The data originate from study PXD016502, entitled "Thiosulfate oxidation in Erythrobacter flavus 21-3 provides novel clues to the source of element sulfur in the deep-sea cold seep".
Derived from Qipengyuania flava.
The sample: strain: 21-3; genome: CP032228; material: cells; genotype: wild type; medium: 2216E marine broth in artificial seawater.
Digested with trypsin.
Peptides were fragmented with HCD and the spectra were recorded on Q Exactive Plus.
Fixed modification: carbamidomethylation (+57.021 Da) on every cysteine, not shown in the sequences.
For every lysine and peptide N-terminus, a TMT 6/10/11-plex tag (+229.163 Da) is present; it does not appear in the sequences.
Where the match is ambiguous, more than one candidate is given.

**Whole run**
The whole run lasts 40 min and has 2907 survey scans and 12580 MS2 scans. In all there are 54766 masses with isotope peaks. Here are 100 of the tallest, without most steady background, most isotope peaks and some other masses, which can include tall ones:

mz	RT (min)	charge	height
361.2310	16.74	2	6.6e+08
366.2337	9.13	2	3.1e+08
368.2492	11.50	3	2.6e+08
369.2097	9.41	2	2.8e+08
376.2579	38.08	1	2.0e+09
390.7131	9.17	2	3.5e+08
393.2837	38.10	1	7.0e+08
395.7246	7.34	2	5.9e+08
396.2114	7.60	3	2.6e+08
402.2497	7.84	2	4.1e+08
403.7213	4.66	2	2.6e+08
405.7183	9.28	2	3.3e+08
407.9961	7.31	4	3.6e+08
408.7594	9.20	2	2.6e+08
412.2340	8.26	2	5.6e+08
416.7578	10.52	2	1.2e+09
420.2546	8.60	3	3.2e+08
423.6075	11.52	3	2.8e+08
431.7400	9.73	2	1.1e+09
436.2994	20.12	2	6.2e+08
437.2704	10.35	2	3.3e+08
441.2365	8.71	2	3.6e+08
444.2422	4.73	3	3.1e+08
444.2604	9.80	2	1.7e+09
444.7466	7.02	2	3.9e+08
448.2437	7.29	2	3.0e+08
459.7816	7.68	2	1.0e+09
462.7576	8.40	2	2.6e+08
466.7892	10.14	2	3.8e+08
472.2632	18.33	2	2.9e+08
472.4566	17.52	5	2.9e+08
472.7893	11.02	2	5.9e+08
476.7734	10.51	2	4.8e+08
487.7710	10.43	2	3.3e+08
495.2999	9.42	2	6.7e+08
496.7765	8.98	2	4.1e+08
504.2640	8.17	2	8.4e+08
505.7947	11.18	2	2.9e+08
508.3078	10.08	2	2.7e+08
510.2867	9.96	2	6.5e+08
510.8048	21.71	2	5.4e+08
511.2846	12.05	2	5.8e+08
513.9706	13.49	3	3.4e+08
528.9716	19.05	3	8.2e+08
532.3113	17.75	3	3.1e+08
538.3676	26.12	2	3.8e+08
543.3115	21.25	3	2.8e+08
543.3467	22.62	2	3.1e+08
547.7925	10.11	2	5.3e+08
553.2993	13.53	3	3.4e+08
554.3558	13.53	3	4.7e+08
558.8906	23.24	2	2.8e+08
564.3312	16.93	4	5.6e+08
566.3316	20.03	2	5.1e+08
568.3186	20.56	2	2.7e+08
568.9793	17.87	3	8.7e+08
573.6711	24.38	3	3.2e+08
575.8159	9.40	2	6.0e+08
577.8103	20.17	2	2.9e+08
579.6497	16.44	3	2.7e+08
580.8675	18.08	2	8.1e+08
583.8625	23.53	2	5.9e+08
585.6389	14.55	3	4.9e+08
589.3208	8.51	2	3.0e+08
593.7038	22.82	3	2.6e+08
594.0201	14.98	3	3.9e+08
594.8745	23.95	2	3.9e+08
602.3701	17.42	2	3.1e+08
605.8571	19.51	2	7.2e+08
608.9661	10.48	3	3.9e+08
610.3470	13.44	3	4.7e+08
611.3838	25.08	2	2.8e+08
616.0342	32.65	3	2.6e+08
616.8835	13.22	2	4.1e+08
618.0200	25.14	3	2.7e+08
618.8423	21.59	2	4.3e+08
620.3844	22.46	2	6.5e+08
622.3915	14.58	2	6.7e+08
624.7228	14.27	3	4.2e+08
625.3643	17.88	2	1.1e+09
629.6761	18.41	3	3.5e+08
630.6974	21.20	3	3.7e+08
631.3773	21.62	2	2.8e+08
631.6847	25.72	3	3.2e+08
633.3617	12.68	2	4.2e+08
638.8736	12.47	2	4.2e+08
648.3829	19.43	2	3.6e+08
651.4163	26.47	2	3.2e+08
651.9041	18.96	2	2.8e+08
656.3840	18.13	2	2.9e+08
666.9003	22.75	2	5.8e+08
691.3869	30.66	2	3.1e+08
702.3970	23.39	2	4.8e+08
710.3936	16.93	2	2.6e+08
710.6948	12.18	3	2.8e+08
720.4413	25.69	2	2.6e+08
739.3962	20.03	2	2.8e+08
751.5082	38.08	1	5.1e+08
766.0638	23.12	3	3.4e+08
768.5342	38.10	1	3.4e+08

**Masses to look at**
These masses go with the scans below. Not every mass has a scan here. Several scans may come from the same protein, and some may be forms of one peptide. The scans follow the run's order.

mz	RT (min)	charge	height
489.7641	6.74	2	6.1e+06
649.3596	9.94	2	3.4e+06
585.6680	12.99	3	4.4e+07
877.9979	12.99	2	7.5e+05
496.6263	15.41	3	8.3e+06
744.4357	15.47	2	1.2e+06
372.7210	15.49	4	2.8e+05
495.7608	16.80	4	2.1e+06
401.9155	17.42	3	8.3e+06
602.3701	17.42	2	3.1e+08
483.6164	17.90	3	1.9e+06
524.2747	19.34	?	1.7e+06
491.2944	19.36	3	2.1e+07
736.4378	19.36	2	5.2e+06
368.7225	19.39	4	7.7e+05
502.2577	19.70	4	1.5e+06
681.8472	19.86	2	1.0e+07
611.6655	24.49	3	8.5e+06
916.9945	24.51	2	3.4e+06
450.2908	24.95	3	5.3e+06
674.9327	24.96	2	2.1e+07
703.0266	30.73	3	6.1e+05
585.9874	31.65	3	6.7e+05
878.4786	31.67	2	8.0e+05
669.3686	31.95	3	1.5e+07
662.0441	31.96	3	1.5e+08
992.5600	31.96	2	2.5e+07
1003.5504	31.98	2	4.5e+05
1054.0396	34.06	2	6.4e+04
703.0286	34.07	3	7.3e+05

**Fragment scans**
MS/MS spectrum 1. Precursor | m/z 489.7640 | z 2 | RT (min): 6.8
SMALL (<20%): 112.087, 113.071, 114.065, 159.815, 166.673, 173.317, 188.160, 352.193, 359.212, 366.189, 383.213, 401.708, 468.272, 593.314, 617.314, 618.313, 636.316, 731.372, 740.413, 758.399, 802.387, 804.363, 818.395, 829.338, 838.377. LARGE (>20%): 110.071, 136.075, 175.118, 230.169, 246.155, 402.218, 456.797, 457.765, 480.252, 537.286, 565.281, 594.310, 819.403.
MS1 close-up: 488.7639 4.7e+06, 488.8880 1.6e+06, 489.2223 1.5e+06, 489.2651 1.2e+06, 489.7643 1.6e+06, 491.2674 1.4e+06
Best match: no peptide assigned

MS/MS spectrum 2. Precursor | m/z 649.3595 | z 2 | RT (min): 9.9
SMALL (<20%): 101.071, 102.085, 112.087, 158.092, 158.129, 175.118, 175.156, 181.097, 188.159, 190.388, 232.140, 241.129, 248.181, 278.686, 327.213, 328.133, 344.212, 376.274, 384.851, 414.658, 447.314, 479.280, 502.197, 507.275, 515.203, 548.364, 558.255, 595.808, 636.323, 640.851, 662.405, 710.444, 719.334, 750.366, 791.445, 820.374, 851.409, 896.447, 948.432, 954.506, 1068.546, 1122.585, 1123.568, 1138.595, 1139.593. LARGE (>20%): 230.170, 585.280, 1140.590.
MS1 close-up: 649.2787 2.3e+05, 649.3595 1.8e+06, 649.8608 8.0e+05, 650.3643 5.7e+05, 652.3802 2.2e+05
Best match: NYENTAK
How sure: near certain, 99%
Runners-up: none close
Interpreted peaks:
376.274	y1
447.314	y2
548.364	y3
662.405	y4
791.445	y5
954.506	y6
344.212	b1
507.275	b2
636.323	b3
750.366	b4
851.409	b5
479.280	a2
640.851	p-NH3^2
230.170	whole tag

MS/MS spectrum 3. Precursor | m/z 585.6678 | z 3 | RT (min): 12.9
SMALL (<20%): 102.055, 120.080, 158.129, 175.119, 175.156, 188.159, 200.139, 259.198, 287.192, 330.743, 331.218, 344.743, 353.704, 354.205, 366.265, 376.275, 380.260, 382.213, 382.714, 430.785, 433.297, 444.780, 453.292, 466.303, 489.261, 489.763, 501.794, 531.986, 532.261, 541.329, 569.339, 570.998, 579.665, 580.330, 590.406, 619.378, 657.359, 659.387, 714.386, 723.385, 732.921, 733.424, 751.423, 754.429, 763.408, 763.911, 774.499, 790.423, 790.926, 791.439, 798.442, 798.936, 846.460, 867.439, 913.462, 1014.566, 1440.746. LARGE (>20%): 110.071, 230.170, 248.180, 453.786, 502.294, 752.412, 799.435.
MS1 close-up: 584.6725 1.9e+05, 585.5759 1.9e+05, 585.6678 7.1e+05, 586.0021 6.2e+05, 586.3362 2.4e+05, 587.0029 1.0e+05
Best match: TKAEN[Deamidated]GGKFD
How sure: near certain, 98%
Runners-up: none close
Interpreted peaks:
752.412	y5
867.439	y6
331.218	b1
344.743	b2^2
380.260	b3^2
444.780	b4^2
502.294	b5^2
579.665	p-H2O^3
619.378	internal-GGKF
102.055	imm. E
120.080	imm. F
230.170	whole tag

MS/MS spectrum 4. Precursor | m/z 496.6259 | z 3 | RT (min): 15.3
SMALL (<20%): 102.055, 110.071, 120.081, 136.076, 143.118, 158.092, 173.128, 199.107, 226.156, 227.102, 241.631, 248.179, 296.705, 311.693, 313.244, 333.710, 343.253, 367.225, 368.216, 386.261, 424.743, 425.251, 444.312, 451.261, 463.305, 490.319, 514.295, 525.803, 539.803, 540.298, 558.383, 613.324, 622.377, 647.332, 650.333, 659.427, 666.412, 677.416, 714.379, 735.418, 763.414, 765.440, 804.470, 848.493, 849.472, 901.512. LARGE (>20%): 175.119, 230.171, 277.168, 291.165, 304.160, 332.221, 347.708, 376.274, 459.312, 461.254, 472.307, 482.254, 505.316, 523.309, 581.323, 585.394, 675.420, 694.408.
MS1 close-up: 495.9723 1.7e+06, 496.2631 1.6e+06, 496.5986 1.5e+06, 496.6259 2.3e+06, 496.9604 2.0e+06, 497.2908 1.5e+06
Best match: HDVLATVM[Oxidation]K
How sure: near certain, 99%
Runners-up: none close
Interpreted peaks:
376.274	y1
523.309	y2
622.377	y3
311.693	y3^2
367.225	b1
482.254	b2
241.631	b2^2
581.323	b3
291.165	b3^2
694.408	b4
347.708	b4^2
765.440	b5
459.312	y2-CH4SO
558.383	y3-CH4SO
659.427	y4-CH4SO
424.743	b6-H2O^2
666.412	a4
110.071	imm. H
230.171	whole tag

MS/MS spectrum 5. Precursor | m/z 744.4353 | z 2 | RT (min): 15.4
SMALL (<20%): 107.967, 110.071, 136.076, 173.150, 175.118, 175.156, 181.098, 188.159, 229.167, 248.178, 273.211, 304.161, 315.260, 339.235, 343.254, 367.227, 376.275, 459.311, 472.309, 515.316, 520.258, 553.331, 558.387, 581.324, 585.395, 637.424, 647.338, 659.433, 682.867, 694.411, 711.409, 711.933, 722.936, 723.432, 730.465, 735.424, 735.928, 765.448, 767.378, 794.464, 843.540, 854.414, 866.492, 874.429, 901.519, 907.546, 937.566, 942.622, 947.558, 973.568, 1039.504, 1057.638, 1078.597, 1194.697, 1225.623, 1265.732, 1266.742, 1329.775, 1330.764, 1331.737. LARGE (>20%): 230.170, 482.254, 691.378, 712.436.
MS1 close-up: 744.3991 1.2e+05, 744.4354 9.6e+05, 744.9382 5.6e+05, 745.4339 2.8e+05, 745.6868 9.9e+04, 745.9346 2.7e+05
The same neutral mass as scan 4, at another charge and at about the same time. Shared peaks include scan 4's b1, b2, b3, b4, b5 and y1.
Best match: HDVLATVM[Oxidation]K
How sure: near certain, 99%
Runners-up: none close
Interpreted peaks:
376.275	y1
723.432	y4
794.464	y5
907.546	y6
367.227	b1
482.254	b2
581.324	b3
694.411	b4
765.448	b5
866.492	b6
459.311	y2-CH4SO
659.433	y4-CH4SO
730.465	y5-CH4SO
942.622	y7-CH4SO
1057.638	y8-CH4SO
947.558	b7-H2O
339.235	a1
553.331	a3
712.436	p-CH4SO^2
735.424	p-H2O^2
735.928	p-NH3^2
110.071	imm. H
230.170	whole tag

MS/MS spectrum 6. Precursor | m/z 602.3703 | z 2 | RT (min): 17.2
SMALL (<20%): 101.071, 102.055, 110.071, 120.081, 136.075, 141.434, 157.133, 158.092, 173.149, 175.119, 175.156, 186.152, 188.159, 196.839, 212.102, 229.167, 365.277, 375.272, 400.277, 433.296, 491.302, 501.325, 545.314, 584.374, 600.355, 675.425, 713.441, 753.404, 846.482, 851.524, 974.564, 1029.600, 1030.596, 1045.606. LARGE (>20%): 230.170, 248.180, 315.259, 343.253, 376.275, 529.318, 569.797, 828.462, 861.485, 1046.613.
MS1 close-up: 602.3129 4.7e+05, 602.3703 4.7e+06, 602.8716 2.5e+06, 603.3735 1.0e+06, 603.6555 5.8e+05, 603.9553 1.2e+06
Best match: IGEAIDK
How sure: near certain, 99%
Runners-up: none close
Interpreted peaks:
376.275	y1
491.302	y2
675.425	y4
861.485	y6
343.253	b1
400.277	b2
529.318	b3
600.355	b4
713.441	b5
828.462	b6
315.259	a1
501.325	a3
102.055	imm. E
230.170	whole tag

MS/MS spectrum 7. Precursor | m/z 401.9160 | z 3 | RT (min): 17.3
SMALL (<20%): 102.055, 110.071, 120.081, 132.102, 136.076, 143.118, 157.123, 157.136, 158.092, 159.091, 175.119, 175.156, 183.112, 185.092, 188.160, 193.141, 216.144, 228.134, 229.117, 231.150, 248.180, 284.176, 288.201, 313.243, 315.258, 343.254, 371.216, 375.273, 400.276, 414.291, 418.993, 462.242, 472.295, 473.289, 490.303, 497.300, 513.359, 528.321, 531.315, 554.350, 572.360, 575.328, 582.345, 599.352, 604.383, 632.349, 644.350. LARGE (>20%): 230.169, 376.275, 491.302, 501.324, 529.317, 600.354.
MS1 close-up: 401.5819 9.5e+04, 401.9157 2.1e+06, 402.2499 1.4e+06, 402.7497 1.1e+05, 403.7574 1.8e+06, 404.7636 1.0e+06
The same neutral mass as scan 6, in a different charge state and at about the same time. Recurring here: scan 6's b1, b2, b3, b4, y1 and y2.
Best match: IGEAIDK
How sure: near certain, 98%
Runners-up: none close
Interpreted peaks:
376.275	y1
491.302	y2
604.383	y3
343.254	b1
400.276	b2
529.317	b3
600.354	b4
473.289	y2-H2O
582.345	b4-H2O
315.258	a1
501.324	a3
572.360	a4
229.117	internal-ID
102.055	imm. E
230.169	whole tag

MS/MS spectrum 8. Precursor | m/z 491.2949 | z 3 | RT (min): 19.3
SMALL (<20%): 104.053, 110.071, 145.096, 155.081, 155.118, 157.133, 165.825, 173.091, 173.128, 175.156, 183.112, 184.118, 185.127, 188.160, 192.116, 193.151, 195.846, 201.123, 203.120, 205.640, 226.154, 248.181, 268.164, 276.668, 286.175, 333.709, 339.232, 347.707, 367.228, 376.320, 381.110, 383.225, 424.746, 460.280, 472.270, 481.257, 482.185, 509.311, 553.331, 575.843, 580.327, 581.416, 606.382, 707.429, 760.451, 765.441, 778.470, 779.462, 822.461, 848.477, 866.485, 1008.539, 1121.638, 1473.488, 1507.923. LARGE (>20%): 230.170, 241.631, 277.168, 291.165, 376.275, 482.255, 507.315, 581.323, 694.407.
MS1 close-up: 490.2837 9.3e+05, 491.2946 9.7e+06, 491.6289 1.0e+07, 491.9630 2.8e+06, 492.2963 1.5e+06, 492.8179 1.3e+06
Relative to scan 4, the neutral mass is about 15.99 Da lighter. Shared peaks include scan 4's b2, b2^2, b3, b3^2, b4, b4^2, b5 and y1. Moved by the same mass: that scan's y2 to 507.315, y3 to 606.382.
Best match: HDVLATVMK
How sure: near certain, 99%
Runners-up: none close
Interpreted peaks:
376.275	y1
507.315	y2
606.382	y3
707.429	y4
778.470	y5
553.331	y8^2
367.228	b1
184.118	b1^2
482.255	b2
241.631	b2^2
581.323	b3
291.165	b3^2
694.407	b4
347.707	b4^2
765.441	b5
383.225	b5^2
866.485	b6
760.451	y5-H2O
848.477	b6-H2O
424.746	b6-H2O^2
339.232	a1
145.096	internal-AT-CO
155.081	internal-AT-H2O
157.133	internal-LA-CO
173.091	internal-AT
173.128	internal-TV-CO
183.112	internal-TV-H2O
185.127	internal-LA
201.123	internal-TV
268.164	internal-LAT-H2O
286.175	internal-LAT
104.053	imm. M
110.071	imm. H
230.170	whole tag

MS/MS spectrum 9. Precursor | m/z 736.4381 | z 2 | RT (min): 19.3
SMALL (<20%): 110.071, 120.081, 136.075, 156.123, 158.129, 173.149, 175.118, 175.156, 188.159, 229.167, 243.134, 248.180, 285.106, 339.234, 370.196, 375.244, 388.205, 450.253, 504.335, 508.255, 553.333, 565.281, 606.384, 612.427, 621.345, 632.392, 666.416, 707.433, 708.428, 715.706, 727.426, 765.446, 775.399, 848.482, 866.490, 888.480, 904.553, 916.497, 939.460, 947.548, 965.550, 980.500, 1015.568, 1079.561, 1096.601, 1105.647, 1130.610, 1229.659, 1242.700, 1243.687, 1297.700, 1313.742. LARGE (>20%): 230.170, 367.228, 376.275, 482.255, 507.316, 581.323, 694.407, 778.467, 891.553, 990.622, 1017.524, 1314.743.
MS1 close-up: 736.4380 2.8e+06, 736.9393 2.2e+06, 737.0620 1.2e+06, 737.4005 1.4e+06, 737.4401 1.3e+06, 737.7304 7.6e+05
Same neutral mass as scan 8, in a different charge state and at about the same time. Recurring here: that scan's b5, b6, y1, y2, y3, y4, y5 and y8^2.
Best match: HDVLATVMK
How sure: near certain, 99%
Runners-up: none close
Interpreted peaks:
376.275	y1
507.316	y2
606.384	y3
707.433	y4
778.467	y5
891.553	y6
990.622	y7
1105.647	y8
553.333	y8^2
367.228	b1
482.255	b2
581.323	b3
694.407	b4
765.446	b5
866.490	b6
1096.601	b8
848.482	b6-H2O
947.548	b7-H2O
339.234	a1
666.416	a4
727.426	p-H2O^2
110.071	imm. H
230.170	whole tag

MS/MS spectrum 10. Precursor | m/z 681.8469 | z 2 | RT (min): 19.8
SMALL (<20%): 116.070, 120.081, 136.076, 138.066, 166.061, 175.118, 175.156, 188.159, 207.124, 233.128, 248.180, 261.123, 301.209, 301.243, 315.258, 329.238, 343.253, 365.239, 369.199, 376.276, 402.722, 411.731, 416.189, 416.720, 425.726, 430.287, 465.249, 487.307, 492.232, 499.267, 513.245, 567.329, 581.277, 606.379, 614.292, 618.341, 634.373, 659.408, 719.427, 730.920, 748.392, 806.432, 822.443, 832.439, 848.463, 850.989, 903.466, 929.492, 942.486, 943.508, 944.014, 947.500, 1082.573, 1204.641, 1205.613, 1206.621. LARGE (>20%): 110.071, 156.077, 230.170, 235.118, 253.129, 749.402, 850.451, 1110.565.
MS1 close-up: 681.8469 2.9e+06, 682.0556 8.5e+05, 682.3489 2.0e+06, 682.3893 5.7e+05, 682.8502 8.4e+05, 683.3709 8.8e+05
Best match: VTGFDTPYPH
How sure: near certain, 99%
Runners-up: none close
Interpreted peaks:
156.077	y1
253.129	y2
416.189	y3
513.245	y4
614.292	y5
329.238	b1
430.287	b2
487.307	b3
634.373	b4
749.402	b5
850.451	b6
947.500	b7
1110.565	b8
138.066	y1-H2O
235.118	y2-H2O
832.439	b6-H2O
929.492	b7-H2O
301.243	a1
606.379	a4
1082.573	a8
233.128	internal-PY-CO
261.123	internal-PY
110.071	imm. H
120.081	imm. F
136.076	imm. Y
230.170	whole tag

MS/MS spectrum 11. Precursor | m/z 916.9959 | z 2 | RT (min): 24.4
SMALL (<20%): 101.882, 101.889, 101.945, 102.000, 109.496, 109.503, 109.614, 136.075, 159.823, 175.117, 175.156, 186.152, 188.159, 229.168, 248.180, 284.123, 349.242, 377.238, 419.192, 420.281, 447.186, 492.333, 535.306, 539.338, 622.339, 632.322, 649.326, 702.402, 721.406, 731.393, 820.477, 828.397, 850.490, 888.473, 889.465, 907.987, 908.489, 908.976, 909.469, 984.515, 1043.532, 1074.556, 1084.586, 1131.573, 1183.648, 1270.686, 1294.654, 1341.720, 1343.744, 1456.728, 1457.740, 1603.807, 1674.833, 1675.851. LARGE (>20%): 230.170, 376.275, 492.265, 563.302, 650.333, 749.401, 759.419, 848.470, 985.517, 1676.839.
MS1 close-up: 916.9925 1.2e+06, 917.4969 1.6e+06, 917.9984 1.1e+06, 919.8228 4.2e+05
Best match: FDASVVPEGYYK
How sure: near certain, 99%
Runners-up: none close
Interpreted peaks:
376.275	y1
539.338	y2
702.402	y3
759.419	y4
888.473	y5
985.517	y6
1084.586	y7
1183.648	y8
1270.686	y9
1341.720	y10
377.238	b1
492.265	b2
563.302	b3
650.333	b4
749.401	b5
848.470	b6
1074.556	b8
1294.654	b10
632.322	b4-H2O
731.393	b5-H2O
349.242	a1
535.306	a3
622.339	a4
721.406	a5
820.477	a6
907.987	p-H2O^2
908.489	p-NH3^2
284.123	internal-PEG
447.186	internal-PEGY
136.075	imm. Y
230.170	whole tag

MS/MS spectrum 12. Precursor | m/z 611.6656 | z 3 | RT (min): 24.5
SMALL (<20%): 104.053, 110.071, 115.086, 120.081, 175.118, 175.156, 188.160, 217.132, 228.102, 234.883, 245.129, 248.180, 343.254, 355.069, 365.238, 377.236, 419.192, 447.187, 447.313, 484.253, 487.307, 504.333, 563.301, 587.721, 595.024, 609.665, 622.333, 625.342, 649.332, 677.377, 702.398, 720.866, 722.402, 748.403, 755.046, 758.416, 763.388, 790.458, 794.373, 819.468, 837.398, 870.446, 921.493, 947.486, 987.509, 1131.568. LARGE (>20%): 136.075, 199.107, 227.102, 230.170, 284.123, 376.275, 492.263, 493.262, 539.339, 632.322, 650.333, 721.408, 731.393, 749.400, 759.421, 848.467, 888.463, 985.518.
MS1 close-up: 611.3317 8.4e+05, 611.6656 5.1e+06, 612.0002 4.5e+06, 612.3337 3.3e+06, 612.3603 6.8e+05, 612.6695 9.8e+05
Same neutral mass as scan 11, in a different charge state and at about the same time. Recurring here: that scan's b5, b6, y1, y2, y3, y4, y5 and y6.
Best match: FDASVVPEGYYK
How sure: near certain, 99%
Runners-up: none close
Interpreted peaks:
376.275	y1
539.339	y2
702.398	y3
759.421	y4
888.463	y5
985.518	y6
493.262	y6^2
377.236	b1
492.263	b2
563.301	b3
650.333	b4
749.400	b5
848.467	b6
870.446	y5-H2O
484.253	y6-H2O^2
632.322	b4-H2O
731.393	b5-H2O
622.333	a4
721.408	a5
199.107	internal-PE-CO
227.102	internal-PE
284.123	internal-PEG
447.187	internal-PEGY
120.081	imm. F
136.075	imm. Y
230.170	whole tag
228.102	internal-PE isotope

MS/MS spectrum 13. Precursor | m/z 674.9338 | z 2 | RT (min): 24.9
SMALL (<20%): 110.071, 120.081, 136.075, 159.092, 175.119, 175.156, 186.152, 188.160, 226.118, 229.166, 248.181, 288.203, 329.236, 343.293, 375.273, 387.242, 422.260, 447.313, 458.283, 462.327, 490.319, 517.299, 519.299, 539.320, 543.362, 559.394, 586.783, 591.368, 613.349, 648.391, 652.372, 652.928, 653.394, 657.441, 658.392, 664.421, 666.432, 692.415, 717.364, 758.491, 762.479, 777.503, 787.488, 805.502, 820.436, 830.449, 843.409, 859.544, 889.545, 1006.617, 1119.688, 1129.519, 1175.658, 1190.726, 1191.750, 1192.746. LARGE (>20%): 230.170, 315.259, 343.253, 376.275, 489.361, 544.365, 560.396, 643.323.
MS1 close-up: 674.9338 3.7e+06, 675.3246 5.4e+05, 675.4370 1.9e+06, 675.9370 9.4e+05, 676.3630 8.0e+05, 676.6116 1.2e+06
Best match: IFTTLPAK
How sure: near certain, 99%
Runners-up: none close
Interpreted peaks:
376.275	y1
447.313	y2
544.365	y3
657.441	y4
758.491	y5
859.544	y6
1006.617	y7
343.253	b1
490.319	b2
591.368	b3
692.415	b4
805.502	b5
787.488	b5-H2O
315.259	a1
462.327	a2
664.421	a4
777.503	a5
120.081	imm. F
230.170	whole tag

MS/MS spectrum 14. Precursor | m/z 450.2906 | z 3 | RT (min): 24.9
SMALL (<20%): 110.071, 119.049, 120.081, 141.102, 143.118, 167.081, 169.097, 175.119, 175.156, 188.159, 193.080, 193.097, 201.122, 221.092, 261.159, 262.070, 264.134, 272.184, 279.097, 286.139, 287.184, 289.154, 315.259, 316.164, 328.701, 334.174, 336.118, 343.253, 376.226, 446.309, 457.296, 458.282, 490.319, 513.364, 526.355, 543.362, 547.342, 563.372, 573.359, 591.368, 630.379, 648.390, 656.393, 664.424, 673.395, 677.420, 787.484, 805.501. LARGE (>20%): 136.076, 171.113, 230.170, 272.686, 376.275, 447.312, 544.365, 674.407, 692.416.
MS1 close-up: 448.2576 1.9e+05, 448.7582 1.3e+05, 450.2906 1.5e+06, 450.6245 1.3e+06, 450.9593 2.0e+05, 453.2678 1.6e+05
The same neutral mass as scan 13, in a different charge state and at about the same time. Recurring here: scan 13's b1, b2, b3, b4, b5, y1, y2 and y3.
Best match: IFTTLPAK
How sure: near certain, 99%
Runners-up: none close
Interpreted peaks:
376.275	y1
447.312	y2
544.365	y3
272.686	y3^2
287.184	y6^3
343.253	b1
490.319	b2
591.368	b3
692.416	b4
805.501	b5
526.355	y3-H2O
573.359	b3-H2O
674.407	b4-H2O
787.484	b5-H2O
315.259	a1
563.372	a3
664.424	a4
141.102	internal-PA-CO
169.097	internal-PA
120.081	imm. F
230.170	whole tag

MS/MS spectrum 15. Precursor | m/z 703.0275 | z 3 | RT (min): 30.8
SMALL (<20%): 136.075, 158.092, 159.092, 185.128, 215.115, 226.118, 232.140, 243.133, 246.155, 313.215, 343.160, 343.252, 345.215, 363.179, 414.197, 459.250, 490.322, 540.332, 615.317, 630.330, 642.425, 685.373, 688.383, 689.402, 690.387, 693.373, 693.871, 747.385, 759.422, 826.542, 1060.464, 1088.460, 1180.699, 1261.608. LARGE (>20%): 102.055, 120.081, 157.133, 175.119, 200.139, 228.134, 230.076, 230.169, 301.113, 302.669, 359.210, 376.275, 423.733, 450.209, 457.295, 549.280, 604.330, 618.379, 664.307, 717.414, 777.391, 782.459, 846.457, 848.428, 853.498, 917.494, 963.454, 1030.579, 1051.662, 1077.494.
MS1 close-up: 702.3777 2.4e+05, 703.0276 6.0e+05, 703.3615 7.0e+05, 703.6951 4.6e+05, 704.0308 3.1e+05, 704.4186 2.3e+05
Best match: LNM[Oxidation]IEAINDALDVSMGR
How sure: near certain, 99%
Runners-up: none close
Interpreted peaks:
175.119	y1
232.140	y2
363.179	y3
450.209	y4
549.280	y5
664.307	y6
777.391	y7
848.428	y8
963.454	y9
1077.494	y10
1261.608	y12
343.252	b1
457.295	b2
604.330	b3
717.414	b4
846.457	b5
917.494	b6
1030.579	b7
158.092	y1-NH3
215.115	y2-NH3
1060.464	y10-NH3
540.332	b3-CH4SO
782.459	b5-CH4SO
853.498	b6-CH4SO
157.133	internal-AI-CO
185.128	internal-AI
200.139	internal-IN-CO
228.134	internal-IN
230.076	internal-ND
243.133	internal-IE
301.113	internal-NDA
343.160	internal-IND
414.197	internal-AIND
102.055	imm. E
230.169	whole tag

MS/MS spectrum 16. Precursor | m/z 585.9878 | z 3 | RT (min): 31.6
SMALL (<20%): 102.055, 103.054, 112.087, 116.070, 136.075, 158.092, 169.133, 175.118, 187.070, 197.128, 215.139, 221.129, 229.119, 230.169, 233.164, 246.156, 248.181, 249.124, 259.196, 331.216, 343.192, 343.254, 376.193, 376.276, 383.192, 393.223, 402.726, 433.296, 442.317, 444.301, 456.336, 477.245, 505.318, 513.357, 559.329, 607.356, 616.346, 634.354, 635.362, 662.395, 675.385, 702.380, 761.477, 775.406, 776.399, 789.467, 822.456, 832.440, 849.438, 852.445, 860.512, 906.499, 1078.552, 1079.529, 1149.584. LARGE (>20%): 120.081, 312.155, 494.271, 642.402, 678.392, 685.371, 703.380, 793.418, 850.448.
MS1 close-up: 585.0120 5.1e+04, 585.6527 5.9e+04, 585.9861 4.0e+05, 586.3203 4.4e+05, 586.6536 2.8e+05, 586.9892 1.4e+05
Best match: TLDGSFLDAITFAR
How sure: near certain, 99%
Runners-up: none close
Interpreted peaks:
175.118	y1
246.156	y2
393.223	y3
494.271	y4
607.356	y5
678.392	y6
793.418	y7
906.499	y8
331.216	b1
444.301	b2
559.329	b3
616.346	b4
703.380	b5
850.448	b6
1078.552	b8
1149.584	b9
158.092	y1-NH3
376.193	y3-NH3
477.245	y4-NH3
775.406	y7-H2O
776.399	y7-NH3
685.371	b5-H2O
832.440	b6-H2O
675.385	a5
822.456	a6
187.070	internal-DA
197.128	internal-IT-H2O
215.139	internal-IT
221.129	internal-TF-CO
229.119	internal-LD
249.124	internal-TF
112.087	imm. R-NH3
120.081	imm. F
230.169	whole tag

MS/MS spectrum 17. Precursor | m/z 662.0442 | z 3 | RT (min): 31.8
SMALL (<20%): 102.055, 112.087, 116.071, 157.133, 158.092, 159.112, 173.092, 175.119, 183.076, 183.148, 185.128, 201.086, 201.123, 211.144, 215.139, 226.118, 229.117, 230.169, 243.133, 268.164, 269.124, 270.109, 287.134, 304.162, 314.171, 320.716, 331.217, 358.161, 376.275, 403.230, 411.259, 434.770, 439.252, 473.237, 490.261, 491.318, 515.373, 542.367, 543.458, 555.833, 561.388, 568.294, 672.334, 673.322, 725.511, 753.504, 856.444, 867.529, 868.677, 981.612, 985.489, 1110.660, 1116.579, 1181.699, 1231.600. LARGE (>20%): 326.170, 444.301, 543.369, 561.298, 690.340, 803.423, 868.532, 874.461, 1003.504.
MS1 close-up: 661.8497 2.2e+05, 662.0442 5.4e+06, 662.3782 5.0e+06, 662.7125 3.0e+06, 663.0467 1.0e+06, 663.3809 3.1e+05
Best match: TLVPLDIEAIEASVER
How sure: near certain, 99%
Runners-up: none close
Interpreted peaks:
175.119	y1
304.162	y2
403.230	y3
490.261	y4
561.298	y5
690.340	y6
803.423	y7
874.461	y8
1003.504	y9
1116.579	y10
331.217	b1
444.301	b2
543.369	b3
753.504	b5
868.532	b6
981.612	b7
1110.660	b8
1181.699	b9
158.092	y1-NH3
287.134	y2-NH3
473.237	y4-NH3
672.334	y6-H2O
856.444	y8-H2O
985.489	y9-H2O
515.373	a3
725.511	a5
157.133	internal-AI-CO
173.092	internal-EA-CO
183.076	internal-EA-H2O
183.148	internal-PL-CO
185.128	internal-AI
201.086	internal-EA
201.123	internal-LD-CO
211.144	internal-PL
215.139	internal-IE-CO
229.117	internal-LD
243.133	internal-IE
314.171	internal-IEA
326.170	internal-PLD
358.161	internal-DIE
439.252	internal-PLDI
568.294	internal-PLDIE
102.055	imm. E
112.087	imm. R-NH3
230.169	whole tag

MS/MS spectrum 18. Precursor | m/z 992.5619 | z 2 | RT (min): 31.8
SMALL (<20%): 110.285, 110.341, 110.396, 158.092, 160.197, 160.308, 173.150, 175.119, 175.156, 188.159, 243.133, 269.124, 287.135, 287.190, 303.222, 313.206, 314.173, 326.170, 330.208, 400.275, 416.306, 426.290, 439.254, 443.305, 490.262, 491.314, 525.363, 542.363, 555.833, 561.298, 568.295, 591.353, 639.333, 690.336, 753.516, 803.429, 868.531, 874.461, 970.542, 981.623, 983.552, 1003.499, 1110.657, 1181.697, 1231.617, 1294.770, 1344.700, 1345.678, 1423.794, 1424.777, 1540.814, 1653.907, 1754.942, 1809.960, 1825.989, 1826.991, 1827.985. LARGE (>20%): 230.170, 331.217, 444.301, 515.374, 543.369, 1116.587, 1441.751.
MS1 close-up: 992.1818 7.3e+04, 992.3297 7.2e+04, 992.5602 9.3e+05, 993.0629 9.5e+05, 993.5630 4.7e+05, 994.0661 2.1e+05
The same neutral mass as scan 17, in a different charge state and at about the same time. Shared peaks include scan 17's y1, y4, y5, y6, y7, y8, y9 and y10.
Best match: TLVPLDIEAIEASVER
How sure: near certain, 99%
Runners-up: none close
Interpreted peaks:
175.119	y1
490.262	y4
561.298	y5
690.336	y6
803.429	y7
874.461	y8
1003.499	y9
1116.587	y10
1231.617	y11
1344.700	y12
1441.751	y13
1540.814	y14
1653.907	y15
331.217	b1
444.301	b2
543.369	b3
868.531	b6
981.623	b7
1110.657	b8
1181.697	b9
1294.770	b10
158.092	y1-NH3
287.135	y2-NH3
426.290	b2-H2O
525.363	b3-H2O
303.222	a1
416.306	a2
515.374	a3
983.552	p-H2O^2
243.133	internal-IE
314.173	internal-IEA
326.170	internal-PLD
439.254	internal-PLDI
568.295	internal-PLDIE
639.333	internal-PLDIEA
230.170	whole tag

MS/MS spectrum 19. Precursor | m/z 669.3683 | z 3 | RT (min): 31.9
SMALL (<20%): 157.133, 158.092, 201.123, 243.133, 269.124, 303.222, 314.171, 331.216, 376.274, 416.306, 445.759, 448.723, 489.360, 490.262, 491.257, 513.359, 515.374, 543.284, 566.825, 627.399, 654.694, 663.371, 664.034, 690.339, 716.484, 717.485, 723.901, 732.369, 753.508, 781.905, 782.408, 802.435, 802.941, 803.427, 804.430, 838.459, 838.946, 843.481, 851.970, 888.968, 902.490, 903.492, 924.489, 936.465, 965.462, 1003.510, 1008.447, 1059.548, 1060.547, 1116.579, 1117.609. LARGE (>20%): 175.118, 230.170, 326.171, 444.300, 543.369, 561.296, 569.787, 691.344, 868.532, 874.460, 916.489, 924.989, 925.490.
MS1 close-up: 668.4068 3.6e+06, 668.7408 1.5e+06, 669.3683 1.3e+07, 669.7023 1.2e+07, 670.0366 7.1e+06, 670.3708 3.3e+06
Relative to scan 17, this peptide measures about 21.97 Da heavier. Recurring here: that scan's y1, y4, y5, y6, y7, y8, y9 and y10.
Best match: TLVPLDIEAIEASVER and a sodium ion in place of a proton (+21.982 Da), position not fixed by the fragments
How sure: very likely, 90%
Runners-up: none close
Interpreted peaks:
175.118	y1
490.262	y4
561.296	y5
690.339	y6
803.427	y7
874.460	y8
1003.510	y9
1116.579	y10
732.369	y13^2
781.905	y14^2
838.459	y15^2
331.216	b1
444.300	b2
543.369	b3
753.508	b5
158.092	y1-NH3
543.284	y5-H2O
303.222	a1
416.306	a2
515.374	a3
663.371	p-H2O^3
243.133	internal-IE
314.171	internal-IEA
230.170	whole tag
782.408	y14^2 isotope

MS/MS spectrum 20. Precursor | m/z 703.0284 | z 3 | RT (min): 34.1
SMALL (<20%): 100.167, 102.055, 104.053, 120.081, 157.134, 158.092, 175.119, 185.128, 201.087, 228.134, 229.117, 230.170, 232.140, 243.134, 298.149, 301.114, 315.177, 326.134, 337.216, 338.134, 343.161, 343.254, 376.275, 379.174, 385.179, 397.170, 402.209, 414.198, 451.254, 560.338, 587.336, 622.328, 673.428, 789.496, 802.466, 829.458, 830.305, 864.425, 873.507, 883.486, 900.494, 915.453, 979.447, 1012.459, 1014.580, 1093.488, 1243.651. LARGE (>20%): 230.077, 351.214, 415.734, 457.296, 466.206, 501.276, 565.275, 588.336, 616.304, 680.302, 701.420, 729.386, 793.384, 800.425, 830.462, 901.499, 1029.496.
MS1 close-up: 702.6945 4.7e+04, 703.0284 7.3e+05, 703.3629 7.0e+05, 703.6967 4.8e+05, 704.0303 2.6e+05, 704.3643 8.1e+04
The same precursor as scan 15, but 3 min later. A modification may sit on another residue here, which would move the fragments between the two sites. Recurring here: scan 15's b1, b2, y1 and y2.
Best match: LNMIEAINDALDVSM[Oxidation]GR
How sure: near certain, 99%
Runners-up: none close
Interpreted peaks:
175.119	y1
232.140	y2
379.174	y3
466.206	y4
565.275	y5
680.302	y6
793.384	y7
864.425	y8
979.447	y9
1093.488	y10
343.254	b1
457.296	b2
588.336	b3
701.420	b4
830.462	b5
901.499	b6
1014.580	b7
1243.651	b9
158.092	y1-NH3
315.177	y3-CH4SO
402.209	y4-CH4SO
501.276	y5-CH4SO
616.304	y6-CH4SO
729.386	y7-CH4SO
800.425	y8-CH4SO
915.453	y9-CH4SO
1029.496	y10-CH4SO
883.486	b6-H2O
560.338	a3
673.428	a4
802.466	a5
873.507	a6
157.134	internal-AI-CO
185.128	internal-AI
201.087	internal-EA
228.134	internal-IN
229.117	internal-LD
230.077	internal-ND
243.134	internal-IE
301.114	internal-NDA
343.161	internal-IND
414.198	internal-AIND
102.055	imm. E
104.053	imm. M
230.170	whole tag

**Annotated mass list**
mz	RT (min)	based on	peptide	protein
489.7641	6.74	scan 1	unassigned	-
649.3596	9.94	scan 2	NYENTAK	3-hydroxyacyl-CoA dehydrogenase (A0A3T1CKY6)
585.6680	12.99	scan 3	TKAEN[Deamidated]GGKFD	3-hydroxyacyl-CoA dehydrogenase (A0A3T1CKY6)
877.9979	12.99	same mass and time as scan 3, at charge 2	TKAEN[Deamidated]GGKFD	3-hydroxyacyl-CoA dehydrogenase (A0A3T1CKY6)
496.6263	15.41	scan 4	HDVLATVM[Oxidation]K	3-hydroxyacyl-CoA dehydrogenase (A0A3T1CKY6)
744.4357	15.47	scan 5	HDVLATVM[Oxidation]K	3-hydroxyacyl-CoA dehydrogenase (A0A3T1CKY6)
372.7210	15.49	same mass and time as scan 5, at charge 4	HDVLATVM[Oxidation]K	3-hydroxyacyl-CoA dehydrogenase (A0A3T1CKY6)
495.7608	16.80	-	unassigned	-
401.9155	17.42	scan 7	IGEAIDK	3-methyl-2-oxobutanoate dehydrogenase (2-methylpropanoyl-transferring) (A0A5P6NBZ4)
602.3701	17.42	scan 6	IGEAIDK	3-methyl-2-oxobutanoate dehydrogenase (2-methylpropanoyl-transferring) (A0A5P6NBZ4)
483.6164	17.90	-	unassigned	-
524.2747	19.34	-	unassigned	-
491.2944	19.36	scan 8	HDVLATVMK	3-hydroxyacyl-CoA dehydrogenase (A0A3T1CKY6)
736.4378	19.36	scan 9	HDVLATVMK	3-hydroxyacyl-CoA dehydrogenase (A0A3T1CKY6)
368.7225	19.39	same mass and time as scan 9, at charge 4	HDVLATVMK	3-hydroxyacyl-CoA dehydrogenase (A0A3T1CKY6)
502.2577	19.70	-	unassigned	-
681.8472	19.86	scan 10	VTGFDTPYPH	3-methyl-2-oxobutanoate dehydrogenase (2-methylpropanoyl-transferring) (A0A5P6NBZ4)
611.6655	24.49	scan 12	FDASVVPEGYYK	3-methyl-2-oxobutanoate dehydrogenase (2-methylpropanoyl-transferring) (A0A5P6NBZ4)
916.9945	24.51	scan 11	FDASVVPEGYYK	3-methyl-2-oxobutanoate dehydrogenase (2-methylpropanoyl-transferring) (A0A5P6NBZ4)
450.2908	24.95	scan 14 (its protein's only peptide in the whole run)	IFTTLPAK	L-threonine dehydratase catabolic TdcB (A0A3T1CGV3) (rests on one peptide)
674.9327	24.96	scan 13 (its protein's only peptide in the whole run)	IFTTLPAK	L-threonine dehydratase catabolic TdcB (A0A3T1CGV3) (rests on one peptide)
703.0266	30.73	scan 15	LNM[Oxidation]IEAINDALDVSMGR	3-methyl-2-oxobutanoate dehydrogenase (2-methylpropanoyl-transferring) (A0A5P6NBZ4)
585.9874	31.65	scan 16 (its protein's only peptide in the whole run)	TLDGSFLDAITFAR	N-acetyltransferase domain-containing protein (A0A3T1CK54) (rests on one peptide)
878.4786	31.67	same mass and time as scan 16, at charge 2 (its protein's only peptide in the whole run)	TLDGSFLDAITFAR	N-acetyltransferase domain-containing protein (A0A3T1CK54) (rests on one peptide)
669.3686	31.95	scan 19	TLVPLDIEAIEASVER with a sodium ion in place of a proton (+21.982 Da) (unlocalised)	3-methyl-2-oxobutanoate dehydrogenase (2-methylpropanoyl-transferring) (A0A5P6NBZ4)
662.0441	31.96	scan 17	TLVPLDIEAIEASVER	3-methyl-2-oxobutanoate dehydrogenase (2-methylpropanoyl-transferring) (A0A5P6NBZ4)
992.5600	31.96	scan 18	TLVPLDIEAIEASVER	3-methyl-2-oxobutanoate dehydrogenase (2-methylpropanoyl-transferring) (A0A5P6NBZ4)
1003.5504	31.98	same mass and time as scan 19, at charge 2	TLVPLDIEAIEASVER with a sodium ion in place of a proton (+21.982 Da) (unlocalised)	3-methyl-2-oxobutanoate dehydrogenase (2-methylpropanoyl-transferring) (A0A5P6NBZ4)
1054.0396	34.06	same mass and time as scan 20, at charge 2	LNMIEAINDALDVSM[Oxidation]GR	3-methyl-2-oxobutanoate dehydrogenase (2-methylpropanoyl-transferring) (A0A5P6NBZ4)
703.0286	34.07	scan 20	LNMIEAINDALDVSM[Oxidation]GR	3-methyl-2-oxobutanoate dehydrogenase (2-methylpropanoyl-transferring) (A0A5P6NBZ4)

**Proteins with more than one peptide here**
- Scans 2, 3, 4, 5, 8 and 9: 3 peptides of 3-hydroxyacyl-CoA dehydrogenase (EKJ_24880, A0A3T1CKY6, Qipengyuania flava). These scans cover residues 340-346, 452-460 and 669-678 of its 678 residues.
- Scans 6, 7, 10, 11, 12, 15, 17, 18, 19 and 20: 5 peptides of 3-methyl-2-oxobutanoate dehydrogenase (2-methylpropanoyl-transferring) (D0Y83_09780, A0A5P6NBZ4, Qipengyuania flava). These scans cover residues 20-36, 211-222, 267-282, 321-330 and 343-349 of its 353 residues.